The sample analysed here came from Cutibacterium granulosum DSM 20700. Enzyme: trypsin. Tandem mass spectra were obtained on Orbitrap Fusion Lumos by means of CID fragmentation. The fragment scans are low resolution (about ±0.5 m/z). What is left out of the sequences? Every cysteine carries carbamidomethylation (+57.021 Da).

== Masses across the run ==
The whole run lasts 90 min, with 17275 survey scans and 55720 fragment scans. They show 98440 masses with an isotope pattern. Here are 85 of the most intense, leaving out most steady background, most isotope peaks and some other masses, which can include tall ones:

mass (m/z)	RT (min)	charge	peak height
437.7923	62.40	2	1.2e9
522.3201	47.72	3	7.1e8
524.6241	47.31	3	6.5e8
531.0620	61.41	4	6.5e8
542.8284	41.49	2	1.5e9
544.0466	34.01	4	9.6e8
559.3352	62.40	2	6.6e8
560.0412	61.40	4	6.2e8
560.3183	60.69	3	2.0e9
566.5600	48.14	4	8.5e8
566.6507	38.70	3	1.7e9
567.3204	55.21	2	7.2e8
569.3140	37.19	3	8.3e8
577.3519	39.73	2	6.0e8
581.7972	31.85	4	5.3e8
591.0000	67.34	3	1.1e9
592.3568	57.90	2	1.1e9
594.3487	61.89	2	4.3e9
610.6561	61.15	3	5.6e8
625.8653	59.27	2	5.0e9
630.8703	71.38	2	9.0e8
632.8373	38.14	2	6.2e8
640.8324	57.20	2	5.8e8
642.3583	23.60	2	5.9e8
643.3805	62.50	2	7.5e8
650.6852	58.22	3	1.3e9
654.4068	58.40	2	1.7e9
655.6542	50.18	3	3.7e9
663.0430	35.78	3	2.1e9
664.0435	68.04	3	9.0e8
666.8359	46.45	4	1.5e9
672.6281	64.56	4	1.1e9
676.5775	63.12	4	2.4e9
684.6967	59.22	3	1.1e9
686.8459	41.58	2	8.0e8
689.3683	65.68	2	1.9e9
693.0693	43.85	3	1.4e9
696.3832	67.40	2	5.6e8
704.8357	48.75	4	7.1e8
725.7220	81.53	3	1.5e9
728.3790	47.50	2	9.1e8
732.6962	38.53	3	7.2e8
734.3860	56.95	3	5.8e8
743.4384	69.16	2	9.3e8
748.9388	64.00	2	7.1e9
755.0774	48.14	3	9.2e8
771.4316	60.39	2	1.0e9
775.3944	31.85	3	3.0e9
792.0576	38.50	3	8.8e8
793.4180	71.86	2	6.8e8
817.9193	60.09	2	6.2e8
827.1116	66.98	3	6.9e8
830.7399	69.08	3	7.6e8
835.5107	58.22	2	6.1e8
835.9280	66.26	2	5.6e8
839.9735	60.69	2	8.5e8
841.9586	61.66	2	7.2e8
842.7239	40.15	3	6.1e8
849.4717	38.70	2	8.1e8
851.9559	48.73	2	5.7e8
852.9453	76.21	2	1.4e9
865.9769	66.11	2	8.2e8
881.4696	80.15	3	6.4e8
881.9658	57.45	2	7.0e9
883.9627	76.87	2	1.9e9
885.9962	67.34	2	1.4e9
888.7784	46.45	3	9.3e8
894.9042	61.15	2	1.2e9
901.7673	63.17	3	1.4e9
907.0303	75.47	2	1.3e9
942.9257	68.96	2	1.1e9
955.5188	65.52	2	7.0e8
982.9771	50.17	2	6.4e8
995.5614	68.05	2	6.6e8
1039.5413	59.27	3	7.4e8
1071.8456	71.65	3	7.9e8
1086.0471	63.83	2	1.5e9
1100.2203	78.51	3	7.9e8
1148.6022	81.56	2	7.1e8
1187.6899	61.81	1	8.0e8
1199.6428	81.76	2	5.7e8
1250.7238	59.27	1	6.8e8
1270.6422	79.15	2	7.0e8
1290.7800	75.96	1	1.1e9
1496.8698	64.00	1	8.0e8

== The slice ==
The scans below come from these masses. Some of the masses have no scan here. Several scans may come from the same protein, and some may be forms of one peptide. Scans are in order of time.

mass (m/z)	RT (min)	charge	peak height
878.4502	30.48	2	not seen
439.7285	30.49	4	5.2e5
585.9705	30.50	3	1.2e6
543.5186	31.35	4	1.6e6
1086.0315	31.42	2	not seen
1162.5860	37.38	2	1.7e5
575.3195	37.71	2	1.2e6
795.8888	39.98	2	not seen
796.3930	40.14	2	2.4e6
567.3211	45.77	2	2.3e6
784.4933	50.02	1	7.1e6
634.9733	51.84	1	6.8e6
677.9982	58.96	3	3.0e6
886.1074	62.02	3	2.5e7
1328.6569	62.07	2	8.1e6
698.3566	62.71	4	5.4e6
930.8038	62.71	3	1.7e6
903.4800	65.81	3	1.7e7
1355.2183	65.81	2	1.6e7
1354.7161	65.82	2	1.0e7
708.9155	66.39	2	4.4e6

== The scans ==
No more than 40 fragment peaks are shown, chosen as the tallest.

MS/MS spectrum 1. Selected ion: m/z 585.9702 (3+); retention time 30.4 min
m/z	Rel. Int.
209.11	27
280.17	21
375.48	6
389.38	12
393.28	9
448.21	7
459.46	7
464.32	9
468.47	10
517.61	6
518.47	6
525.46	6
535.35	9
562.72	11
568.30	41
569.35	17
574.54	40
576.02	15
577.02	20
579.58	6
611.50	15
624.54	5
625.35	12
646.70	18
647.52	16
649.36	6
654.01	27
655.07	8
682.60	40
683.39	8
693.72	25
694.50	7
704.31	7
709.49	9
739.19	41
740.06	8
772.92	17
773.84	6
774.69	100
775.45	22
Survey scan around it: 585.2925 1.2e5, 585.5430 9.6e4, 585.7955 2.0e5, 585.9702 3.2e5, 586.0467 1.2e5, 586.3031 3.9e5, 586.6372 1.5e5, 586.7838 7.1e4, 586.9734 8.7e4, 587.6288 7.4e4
Fragment assignments:
mz,ion
774.69,y16^2
739.19,y15^2
682.60,y14^2
209.11,b2
280.17,b3
646.70,y13^2
611.50,y12^2
562.72,b11^2 or y17^3
535.35,b6
393.28,b4
464.32,b5
448.21,b9^2
Likeliest peptide: AHAIAAGFRPMGMAGAAR (99%)
From: Uridine kinase (L860_02195, A0A9X5LV25)

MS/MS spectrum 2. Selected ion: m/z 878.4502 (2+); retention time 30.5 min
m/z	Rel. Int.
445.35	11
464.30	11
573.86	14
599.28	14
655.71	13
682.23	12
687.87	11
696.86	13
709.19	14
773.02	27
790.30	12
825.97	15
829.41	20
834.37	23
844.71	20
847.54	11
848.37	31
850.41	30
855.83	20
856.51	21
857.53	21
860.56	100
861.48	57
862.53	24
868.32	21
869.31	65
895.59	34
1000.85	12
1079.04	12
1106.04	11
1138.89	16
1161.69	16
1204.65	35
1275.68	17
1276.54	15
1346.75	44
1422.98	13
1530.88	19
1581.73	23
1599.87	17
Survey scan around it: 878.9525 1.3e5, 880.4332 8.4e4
Fragment assignments:
mz,ion
869.31,prec-18^2
861.48,y9
1346.75,y14-17
1204.65,y12-17
895.59,b9
862.53,y9+i
1581.73,b17
1530.88,y16-17
1275.68,y13-17
1276.54,y13-17+i
445.35,y5
464.30,b5
Likeliest peptide: AHAIAAGFRPMGMAGAAR (90%)
From: Uridine kinase (L860_02195, A0A9X5LV25)

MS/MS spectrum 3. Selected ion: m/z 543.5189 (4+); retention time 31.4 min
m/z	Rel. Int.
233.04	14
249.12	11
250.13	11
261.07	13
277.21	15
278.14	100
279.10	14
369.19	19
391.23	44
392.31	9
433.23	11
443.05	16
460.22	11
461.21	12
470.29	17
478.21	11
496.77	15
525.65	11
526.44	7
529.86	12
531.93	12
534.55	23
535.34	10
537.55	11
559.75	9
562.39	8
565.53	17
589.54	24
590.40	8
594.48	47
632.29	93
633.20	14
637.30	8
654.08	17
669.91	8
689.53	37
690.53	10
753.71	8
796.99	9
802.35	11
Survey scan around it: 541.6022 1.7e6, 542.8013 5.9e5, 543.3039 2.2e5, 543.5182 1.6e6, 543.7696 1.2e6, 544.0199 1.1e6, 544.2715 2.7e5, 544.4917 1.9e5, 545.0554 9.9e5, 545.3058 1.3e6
Fragment assignments:
mz,ion
278.14,b2
632.29,y18^3
594.48,y17^3
391.23,b3
689.53,y13^2
589.54,y11^2
369.19,y3
654.08,y12^2
470.29,y4
261.07,b2-17
461.21,b4-17
531.93,y15^3
478.21,b4
460.22,b4-18 or y13^3
802.35,b15^2
392.31,b3+i
796.99,y15^2
562.39,b5-17
753.71,y14^2
Likeliest peptide: YNLSTSQAEGTHVVDVTGHR (99%)
From: Uridine kinase (L860_02195, A0A9X5LV25)

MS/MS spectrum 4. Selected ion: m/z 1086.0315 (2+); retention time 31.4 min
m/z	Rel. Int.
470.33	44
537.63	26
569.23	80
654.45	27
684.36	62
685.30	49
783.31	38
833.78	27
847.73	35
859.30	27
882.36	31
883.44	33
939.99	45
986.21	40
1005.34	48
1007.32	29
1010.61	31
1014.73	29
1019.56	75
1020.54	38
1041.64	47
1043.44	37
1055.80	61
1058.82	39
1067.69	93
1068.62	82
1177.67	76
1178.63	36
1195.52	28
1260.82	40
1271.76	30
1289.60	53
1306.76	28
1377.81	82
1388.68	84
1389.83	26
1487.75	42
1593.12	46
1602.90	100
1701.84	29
Fragment assignments:
mz,ion
1602.90,b15
1388.68,b13
1377.81,y13
569.23,y5
1177.67,y11
1019.56,y9
684.36,y6
1289.60,b12
470.33,y4
1487.75,b14
783.31,y7
1020.54,y9+i
1178.63,y11+i
847.73,y16^2
882.36,y8
1701.84,b16
1306.76,y12
1389.83,b13+i
Likeliest peptide: YNLSTSQAEGTHVVDVTGHR (99%)
From: Uridine kinase (L860_02195, A0A9X5LV25)

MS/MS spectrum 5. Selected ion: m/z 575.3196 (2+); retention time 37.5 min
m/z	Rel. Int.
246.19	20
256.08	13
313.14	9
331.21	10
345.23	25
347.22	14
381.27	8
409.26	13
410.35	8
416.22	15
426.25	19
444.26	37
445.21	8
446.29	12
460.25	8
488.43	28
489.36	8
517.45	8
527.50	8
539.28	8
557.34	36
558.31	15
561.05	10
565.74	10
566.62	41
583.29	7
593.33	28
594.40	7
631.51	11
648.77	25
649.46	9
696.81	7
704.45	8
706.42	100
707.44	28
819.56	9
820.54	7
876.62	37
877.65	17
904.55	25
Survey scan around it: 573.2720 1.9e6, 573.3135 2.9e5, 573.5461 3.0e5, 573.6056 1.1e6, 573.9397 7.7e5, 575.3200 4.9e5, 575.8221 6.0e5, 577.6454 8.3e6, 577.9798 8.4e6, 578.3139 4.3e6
Fragment assignments:
mz,ion
706.42,y6
566.62,prec-18^2
876.62,y8
444.26,b5
557.34,b6
488.43,y9^2
707.44,y6+i
593.33,y5
904.55,b9
246.19,y2 or a3
426.25,b5-18
877.65,y8+i
558.31,b6+i
416.22,a5
347.22,y3
256.08,b3-18
446.29,y4
331.21,b4
313.14,b4-18
819.56,y7
539.28,b6-18
704.45,b7
445.21,b5+i
594.40,y5+i
Likeliest peptide: SSVGIIM(ox)VTAR (99%)
From: Sensory transduction protein RegX3 (H641_04643, U1FCU6)

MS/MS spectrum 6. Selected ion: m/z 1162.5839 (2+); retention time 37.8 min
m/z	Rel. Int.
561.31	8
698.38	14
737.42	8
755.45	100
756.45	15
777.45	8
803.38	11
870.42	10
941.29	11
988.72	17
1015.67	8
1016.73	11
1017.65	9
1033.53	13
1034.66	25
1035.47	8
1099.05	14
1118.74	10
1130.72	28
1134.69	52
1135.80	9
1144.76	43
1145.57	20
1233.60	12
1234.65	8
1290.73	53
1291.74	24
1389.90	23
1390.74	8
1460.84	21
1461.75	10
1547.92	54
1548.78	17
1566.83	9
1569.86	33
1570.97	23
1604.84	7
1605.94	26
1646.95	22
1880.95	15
Fragment assignments: none made
Likeliest peptide: no reliable match

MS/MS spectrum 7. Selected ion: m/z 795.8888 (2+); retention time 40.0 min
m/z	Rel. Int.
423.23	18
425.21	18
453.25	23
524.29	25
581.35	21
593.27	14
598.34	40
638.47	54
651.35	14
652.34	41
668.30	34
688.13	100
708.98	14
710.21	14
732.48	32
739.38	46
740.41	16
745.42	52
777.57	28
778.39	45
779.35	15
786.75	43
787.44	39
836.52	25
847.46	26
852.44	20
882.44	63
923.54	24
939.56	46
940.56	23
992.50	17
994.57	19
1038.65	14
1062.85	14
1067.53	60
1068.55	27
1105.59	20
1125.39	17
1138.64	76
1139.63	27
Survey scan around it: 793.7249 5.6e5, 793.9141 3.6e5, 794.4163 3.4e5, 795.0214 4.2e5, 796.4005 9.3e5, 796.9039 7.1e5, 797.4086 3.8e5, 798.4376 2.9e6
Fragment assignments:
mz,ion
688.13,y12^2
1138.64,y10
1067.53,y9
638.47,y11^2
745.42,y13^2
939.56,y8
739.38,y6 or b7
786.75,prec-18^2
652.34,b6
668.30,y5
1068.55,y9+i
1139.63,y10+i
524.29,b5
923.54,b9
453.25,b4
940.56,y8+i
581.35,y4
852.44,y7 or b8
425.21,a4
992.50,b10-18
708.98,b13^2
651.35,y5-17
Likeliest peptide: TDVHAQSLASWYGR (99%)
From: Proteasome subunit alpha (H641_01458, U1F2L9)

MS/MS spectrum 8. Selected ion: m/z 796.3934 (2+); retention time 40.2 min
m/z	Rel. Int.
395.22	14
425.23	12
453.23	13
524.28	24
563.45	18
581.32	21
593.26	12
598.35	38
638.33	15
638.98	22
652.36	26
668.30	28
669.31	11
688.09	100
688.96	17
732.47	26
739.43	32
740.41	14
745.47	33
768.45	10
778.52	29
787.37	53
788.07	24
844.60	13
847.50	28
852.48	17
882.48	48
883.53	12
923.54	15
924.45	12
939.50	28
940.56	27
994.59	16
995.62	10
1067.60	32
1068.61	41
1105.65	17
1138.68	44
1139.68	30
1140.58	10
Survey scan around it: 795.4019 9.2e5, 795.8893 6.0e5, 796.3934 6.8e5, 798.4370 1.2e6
Fragment assignments:
mz,ion
688.09,y12^2
1138.68,y10
745.47,y13^2
1067.60,y9
739.43,y6 or b7
1139.68,y10+i
939.50,y8
668.30,y5
652.36,b6
524.28,b5
581.32,y4
852.48,y7 or b8
638.33,y11^2
923.54,b9
395.22,y3
453.23,b4
425.23,a4
669.31,y5+i
Likeliest peptide: TDVHAQSLASWYGR picked at isotope +1 (99%)
From: Proteasome subunit alpha (H641_01458, U1F2L9)

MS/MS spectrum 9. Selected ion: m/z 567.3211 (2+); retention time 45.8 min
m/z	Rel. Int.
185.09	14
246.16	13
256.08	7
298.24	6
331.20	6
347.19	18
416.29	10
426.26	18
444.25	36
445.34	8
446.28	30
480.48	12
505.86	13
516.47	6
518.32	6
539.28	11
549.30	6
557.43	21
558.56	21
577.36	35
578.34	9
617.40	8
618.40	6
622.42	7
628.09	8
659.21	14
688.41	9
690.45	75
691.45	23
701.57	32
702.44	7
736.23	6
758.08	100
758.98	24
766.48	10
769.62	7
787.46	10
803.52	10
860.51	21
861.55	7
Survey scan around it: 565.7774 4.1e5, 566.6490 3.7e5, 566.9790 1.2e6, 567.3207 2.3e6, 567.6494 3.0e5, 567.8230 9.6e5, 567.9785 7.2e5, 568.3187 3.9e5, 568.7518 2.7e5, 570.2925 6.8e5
Compared with scan 5, this peptide measures about 16.00 Da lighter. Recurring here: scan 5's b4, b5, b6, y3 and y4. Shifted by that mass: that scan's b7 to 688.41, y5 to 577.36, y6 to 690.45, y7 to 803.52, y8 to 860.51.
Fragment assignments:
mz,ion
690.45,y6
444.25,b5
577.36,y5
446.28,y4
691.45,y6+i
557.43,b6
860.51,y8
426.26,b5-18
347.19,y3
246.16,y2 or a3
480.48,y9^2
539.28,b6-18
803.52,y7
416.29,a5
787.46,b8
688.41,b7
578.34,y5+i
445.34,b5+i
861.55,y8+i
256.08,b3-18
331.20,b4
Likeliest peptide: SSVGIIMVTAR (99%)
From: Sensory transduction protein RegX3 (H641_04643, U1FCU6)

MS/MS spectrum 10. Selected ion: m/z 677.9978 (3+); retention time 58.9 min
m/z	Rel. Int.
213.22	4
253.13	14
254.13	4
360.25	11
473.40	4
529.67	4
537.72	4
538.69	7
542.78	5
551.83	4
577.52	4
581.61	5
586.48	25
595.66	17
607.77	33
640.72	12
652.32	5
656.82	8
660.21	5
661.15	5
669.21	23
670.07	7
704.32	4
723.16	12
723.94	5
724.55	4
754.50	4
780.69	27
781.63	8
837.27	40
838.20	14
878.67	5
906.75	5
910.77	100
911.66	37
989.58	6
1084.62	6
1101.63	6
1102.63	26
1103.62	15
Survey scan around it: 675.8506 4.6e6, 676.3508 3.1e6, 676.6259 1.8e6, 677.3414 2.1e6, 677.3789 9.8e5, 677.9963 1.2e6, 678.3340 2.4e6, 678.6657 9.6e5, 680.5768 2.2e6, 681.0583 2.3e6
Fragment assignments:
mz,ion
910.77,y16^2
837.27,y15^2
607.77,y16^3
780.69,y14^2
586.48,y10^2
723.16,y13^2
640.72,y17^3
360.25,b3
1084.62,y9
542.78,y9^2
473.40,b4
213.22,b2
Likeliest peptide: LVM(ox)IDGTDSFDMTAFKPK (90%)
From: Zinc-type alcohol dehydrogenase-like protein (L860_08735, A0A9X5LTD4)

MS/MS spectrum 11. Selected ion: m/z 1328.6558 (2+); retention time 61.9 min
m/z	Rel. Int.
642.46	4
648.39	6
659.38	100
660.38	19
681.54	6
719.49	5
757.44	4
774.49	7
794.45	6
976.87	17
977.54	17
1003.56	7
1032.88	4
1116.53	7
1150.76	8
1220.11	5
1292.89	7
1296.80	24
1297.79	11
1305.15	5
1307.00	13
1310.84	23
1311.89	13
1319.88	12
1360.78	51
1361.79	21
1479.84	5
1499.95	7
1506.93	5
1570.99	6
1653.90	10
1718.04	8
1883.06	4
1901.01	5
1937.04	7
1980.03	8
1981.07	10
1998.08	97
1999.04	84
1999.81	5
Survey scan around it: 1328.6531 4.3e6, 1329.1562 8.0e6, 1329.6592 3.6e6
Fragment assignments:
mz,ion
659.38,y6
1998.08,b19
1999.04,b19+i
1360.78,y13
1296.80,b12
1361.79,y13+i
660.38,y6+i
976.87,y18^2
1319.88,prec-18^2
1297.79,b12+i
1981.07,b19-17
1653.90,b15
1718.04,y16-17
1150.76,y11
1980.03,b19-18
1003.56,y10
1499.95,y14-17
774.49,y7
794.45,y15^2
1570.99,y15-17
1506.93,b14
642.46,y6-17
757.44,y7-17
1883.06,b18
Likeliest peptide: SLSVTSESMFARPIFGTADVAEQGR (90%)
From: Zinc-type alcohol dehydrogenase-like protein (L860_08735, A0A9X5LTD4)

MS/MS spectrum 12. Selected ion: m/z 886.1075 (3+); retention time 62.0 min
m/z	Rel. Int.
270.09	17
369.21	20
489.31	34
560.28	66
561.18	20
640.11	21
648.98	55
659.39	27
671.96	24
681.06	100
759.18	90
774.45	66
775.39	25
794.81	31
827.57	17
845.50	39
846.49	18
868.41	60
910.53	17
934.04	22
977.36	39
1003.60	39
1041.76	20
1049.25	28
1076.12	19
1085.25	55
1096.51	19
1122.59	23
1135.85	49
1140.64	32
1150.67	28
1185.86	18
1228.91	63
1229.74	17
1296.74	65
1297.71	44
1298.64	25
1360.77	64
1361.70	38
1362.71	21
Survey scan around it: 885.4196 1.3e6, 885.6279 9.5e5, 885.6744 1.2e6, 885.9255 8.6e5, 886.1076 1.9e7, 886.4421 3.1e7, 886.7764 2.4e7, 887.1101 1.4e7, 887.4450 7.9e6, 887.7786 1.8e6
Same neutral mass as scan 11, in a different charge state and at about the same time. Shared peaks include scan 11's b12, y6, y7, y10, y11, y13, y15^2 and y18^2.
Fragment assignments:
mz,ion
681.06,y13^2
759.18,y14^2
774.45,y7
560.28,y5
1296.74,b12
1360.77,y13
1228.91,y23^2
868.41,y16^2
648.98,b12^2
1085.25,y20^2
1135.85,y21^2
1297.71,b12+i
977.36,y18^2
1003.60,y10
845.50,y8
1361.70,y13+i
489.31,y4
1140.64,b11
794.81,y15^2
1150.67,y11
1049.25,b20^2
659.39,y6
775.39,y7+i
671.96,y13-18^2
1122.59,b11-18
640.11,b12-18^2
369.21,b4-18
1041.76,y19^2
561.18,y5+i
846.49,y8+i
827.57,b15^2 or y8-18
Likeliest peptide: SLSVTSESMFARPIFGTADVAEQGR (99%)
From: Zinc-type alcohol dehydrogenase-like protein (L860_08735, A0A9X5LTD4)

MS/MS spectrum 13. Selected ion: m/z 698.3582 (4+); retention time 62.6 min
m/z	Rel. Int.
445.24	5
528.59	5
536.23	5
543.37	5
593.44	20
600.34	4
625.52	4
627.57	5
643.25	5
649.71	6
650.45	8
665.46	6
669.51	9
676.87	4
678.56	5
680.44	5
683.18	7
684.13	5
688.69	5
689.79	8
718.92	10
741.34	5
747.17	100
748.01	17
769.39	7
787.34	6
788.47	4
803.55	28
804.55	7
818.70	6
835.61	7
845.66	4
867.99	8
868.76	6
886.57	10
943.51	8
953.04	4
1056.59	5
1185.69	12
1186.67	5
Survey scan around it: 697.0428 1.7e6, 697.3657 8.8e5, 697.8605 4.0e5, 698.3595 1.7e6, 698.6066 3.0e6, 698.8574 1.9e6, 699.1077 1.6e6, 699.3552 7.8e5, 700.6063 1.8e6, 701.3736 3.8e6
Fragment assignments:
mz,ion
747.17,y13^2
803.55,y14^2
593.44,b11^2
1185.69,b11
886.57,b8
669.51,b13-18^2
867.99,y15^2
943.51,b9
769.39,b7-18
787.34,b7
678.56,b13^2
1056.59,b10
445.24,b4
643.25,y5
1186.67,b11+i
953.04,y17^2
Likeliest peptide: DSEIDKVVGLELGADDYVTKPFSHR (99%)
From: Sensory transduction protein RegX3 (H641_04643, U1FCU6)

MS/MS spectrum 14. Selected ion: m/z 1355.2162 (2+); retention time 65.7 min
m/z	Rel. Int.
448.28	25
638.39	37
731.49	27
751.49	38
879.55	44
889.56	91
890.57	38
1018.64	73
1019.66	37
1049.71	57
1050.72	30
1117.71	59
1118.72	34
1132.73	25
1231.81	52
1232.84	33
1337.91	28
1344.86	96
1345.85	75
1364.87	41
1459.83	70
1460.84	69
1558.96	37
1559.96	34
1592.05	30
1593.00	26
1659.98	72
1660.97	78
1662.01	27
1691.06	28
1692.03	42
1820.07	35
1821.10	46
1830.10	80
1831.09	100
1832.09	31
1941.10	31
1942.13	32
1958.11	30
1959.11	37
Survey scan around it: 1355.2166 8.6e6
Fragment assignments:
mz,ion
1831.09,y18+i
1344.86,y13
889.56,y9
1830.10,y18
1660.97,y16+i
1018.64,y10
1659.98,y16
1459.83,y14
1460.84,y14+i
1117.71,y11
1049.71,b10
1231.81,b12-18
1821.10,b17+i
879.55,b8
1364.87,b13
751.49,b7
890.57,y9+i
1019.66,y10+i
1558.96,y15
638.39,b6
1959.11,y19+i
1820.07,b17
1118.72,y11+i
1559.96,y15+i
1232.84,b12-18+i
1592.05,b15
1050.72,b10+i
1958.11,y19
1691.06,b16
731.49,y7
1593.00,b15+i
1132.73,b11-18
448.28,y4
Likeliest peptide: TTVAHQLQGLTVDNIVEGTALVESGR picked at isotope +1 (90%)
From: Zinc-type alcohol dehydrogenase-like protein (L860_08735, A0A9X5LTD4)

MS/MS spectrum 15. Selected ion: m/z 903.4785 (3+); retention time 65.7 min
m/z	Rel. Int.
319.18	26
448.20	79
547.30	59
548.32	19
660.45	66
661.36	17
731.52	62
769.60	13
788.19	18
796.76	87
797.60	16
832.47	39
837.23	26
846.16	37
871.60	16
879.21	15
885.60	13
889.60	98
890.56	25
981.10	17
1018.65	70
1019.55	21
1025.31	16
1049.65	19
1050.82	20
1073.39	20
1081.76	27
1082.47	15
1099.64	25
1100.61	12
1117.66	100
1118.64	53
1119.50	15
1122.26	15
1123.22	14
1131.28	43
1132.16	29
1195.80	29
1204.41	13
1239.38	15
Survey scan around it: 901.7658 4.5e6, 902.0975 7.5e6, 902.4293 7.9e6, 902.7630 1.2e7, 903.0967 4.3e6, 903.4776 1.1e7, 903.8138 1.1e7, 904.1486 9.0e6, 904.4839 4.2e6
Fragment assignments:
mz,ion
1117.66,y11
889.60,y9
796.76,b15^2
448.20,y4
1018.65,y10
660.45,y6
731.52,y7
547.30,y5
1118.64,y11+i
1131.28,b22^2
832.47,y8
846.16,b16^2
1081.76,b21^2
837.23,b16-18^2
319.18,y3
890.56,y9+i
1099.64,y11-18
1019.55,y10+i
1049.65,b10
548.32,y5+i
661.36,y6+i
1025.31,b20^2
871.60,y9-18
1239.38,b24^2
1122.26,b22-18^2
1204.41,y23^2
1100.61,y11-18+i
Likeliest peptide: TTVAHQLQGLTVDNIVEGTALVESGR (99%)
From: Zinc-type alcohol dehydrogenase-like protein (L860_08735, A0A9X5LTD4)

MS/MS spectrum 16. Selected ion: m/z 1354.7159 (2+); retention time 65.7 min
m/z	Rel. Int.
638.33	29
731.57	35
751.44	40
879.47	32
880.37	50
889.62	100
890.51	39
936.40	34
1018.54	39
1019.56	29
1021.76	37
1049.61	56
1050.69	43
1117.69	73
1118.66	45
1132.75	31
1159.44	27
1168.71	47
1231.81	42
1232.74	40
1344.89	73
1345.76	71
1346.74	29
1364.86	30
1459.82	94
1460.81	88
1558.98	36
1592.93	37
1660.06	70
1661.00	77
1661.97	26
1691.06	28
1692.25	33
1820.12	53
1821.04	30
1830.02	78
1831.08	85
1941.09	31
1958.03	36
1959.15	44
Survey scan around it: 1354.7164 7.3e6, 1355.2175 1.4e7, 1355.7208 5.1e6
Same neutral mass as scan 15, at another charge and at about the same time. Shared peaks include that scan's b10, y7, y9, y10 and y11.
Fragment assignments:
mz,ion
889.62,y9
1459.82,y14
1460.81,y14+i
1831.08,y18+i
1830.02,y18
1661.00,y16+i
1344.89,y13
1117.69,y11
1660.06,y16
1049.61,b10
1820.12,b17
1168.71,y22^2
1118.66,y11+i
1959.15,y19+i
1050.69,b10+i
1231.81,b12-18
751.44,b7
1232.74,b12-18+i
890.51,y9+i
1018.54,y10
1558.98,y15
1958.03,y19
731.57,y7
936.40,b9
1692.25,b16+i
879.47,b8
1132.75,b11-18
1821.04,b17+i
1364.86,b13
1019.56,y10+i
638.33,b6
1691.06,b16
Likeliest peptide: TTVAHQLQGLTVDNIVEGTALVESGR (99%)
From: Zinc-type alcohol dehydrogenase-like protein (L860_08735, A0A9X5LTD4)

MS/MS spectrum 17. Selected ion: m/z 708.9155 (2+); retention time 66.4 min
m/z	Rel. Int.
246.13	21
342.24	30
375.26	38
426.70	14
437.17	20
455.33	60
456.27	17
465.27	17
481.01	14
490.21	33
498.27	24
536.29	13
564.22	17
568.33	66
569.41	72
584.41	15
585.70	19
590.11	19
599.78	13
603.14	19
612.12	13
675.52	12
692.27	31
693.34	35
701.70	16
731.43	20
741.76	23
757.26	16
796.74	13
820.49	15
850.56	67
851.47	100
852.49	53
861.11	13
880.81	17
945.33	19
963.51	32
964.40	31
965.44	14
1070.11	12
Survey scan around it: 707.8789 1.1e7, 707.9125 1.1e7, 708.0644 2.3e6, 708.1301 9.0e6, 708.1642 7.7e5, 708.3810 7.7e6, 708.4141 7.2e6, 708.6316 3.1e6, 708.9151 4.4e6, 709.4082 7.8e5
Fragment assignments: none made
Likeliest peptide: no reliable match

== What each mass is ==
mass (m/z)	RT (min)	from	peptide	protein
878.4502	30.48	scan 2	AHAIAAGFRPMGMAGAAR	Uridine kinase (A0A9X5LV25)
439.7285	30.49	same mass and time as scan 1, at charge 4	AHAIAAGFRPMGMAGAAR	Uridine kinase (A0A9X5LV25)
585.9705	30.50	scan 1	AHAIAAGFRPMGMAGAAR	Uridine kinase (A0A9X5LV25)
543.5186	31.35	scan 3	YNLSTSQAEGTHVVDVTGHR	Uridine kinase (A0A9X5LV25)
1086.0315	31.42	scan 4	YNLSTSQAEGTHVVDVTGHR	Uridine kinase (A0A9X5LV25)
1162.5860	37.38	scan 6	unassigned	-
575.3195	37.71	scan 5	SSVGIIM(ox)VTAR	Sensory transduction protein RegX3 (U1FCU6)
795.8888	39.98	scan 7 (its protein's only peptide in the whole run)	TDVHAQSLASWYGR	Proteasome subunit alpha (U1F2L9) (rests on one peptide)
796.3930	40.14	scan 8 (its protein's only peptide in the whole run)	TDVHAQSLASWYGR picked at isotope +1	Proteasome subunit alpha (U1F2L9) (rests on one peptide)
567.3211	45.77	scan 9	SSVGIIMVTAR	Sensory transduction protein RegX3 (U1FCU6)
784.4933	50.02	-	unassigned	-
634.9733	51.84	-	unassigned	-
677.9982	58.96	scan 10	LVM(ox)IDGTDSFDMTAFKPK	Zinc-type alcohol dehydrogenase-like protein (A0A9X5LTD4)
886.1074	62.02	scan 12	SLSVTSESMFARPIFGTADVAEQGR	Zinc-type alcohol dehydrogenase-like protein (A0A9X5LTD4)
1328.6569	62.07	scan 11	SLSVTSESMFARPIFGTADVAEQGR	Zinc-type alcohol dehydrogenase-like protein (A0A9X5LTD4)
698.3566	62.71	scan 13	DSEIDKVVGLELGADDYVTKPFSHR	Sensory transduction protein RegX3 (U1FCU6)
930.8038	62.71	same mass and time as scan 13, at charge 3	DSEIDKVVGLELGADDYVTKPFSHR	Sensory transduction protein RegX3 (U1FCU6)
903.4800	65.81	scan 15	TTVAHQLQGLTVDNIVEGTALVESGR	Zinc-type alcohol dehydrogenase-like protein (A0A9X5LTD4)
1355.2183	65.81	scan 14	TTVAHQLQGLTVDNIVEGTALVESGR picked at isotope +1	Zinc-type alcohol dehydrogenase-like protein (A0A9X5LTD4)
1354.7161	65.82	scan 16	TTVAHQLQGLTVDNIVEGTALVESGR	Zinc-type alcohol dehydrogenase-like protein (A0A9X5LTD4)
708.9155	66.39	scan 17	unassigned	-

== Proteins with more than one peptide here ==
- Scans 1, 2, 3 and 4: 2 peptides of Uridine kinase (L860_02195, A0A9X5LV25). These scans cover residues 80-99 and 169-186 of its 198 residues.
- Scans 5, 9 and 13: 2 peptides of Sensory transduction protein RegX3 (H641_04643, U1FCU6). These scans cover residues 71-106 of its 225 residues.
- Scans 10, 11, 12, 14, 15 and 16: 3 peptides of Zinc-type alcohol dehydrogenase-like protein (L860_08735, A0A9X5LTD4). These scans cover residues 240-282 and 298-323 of its 332 residues.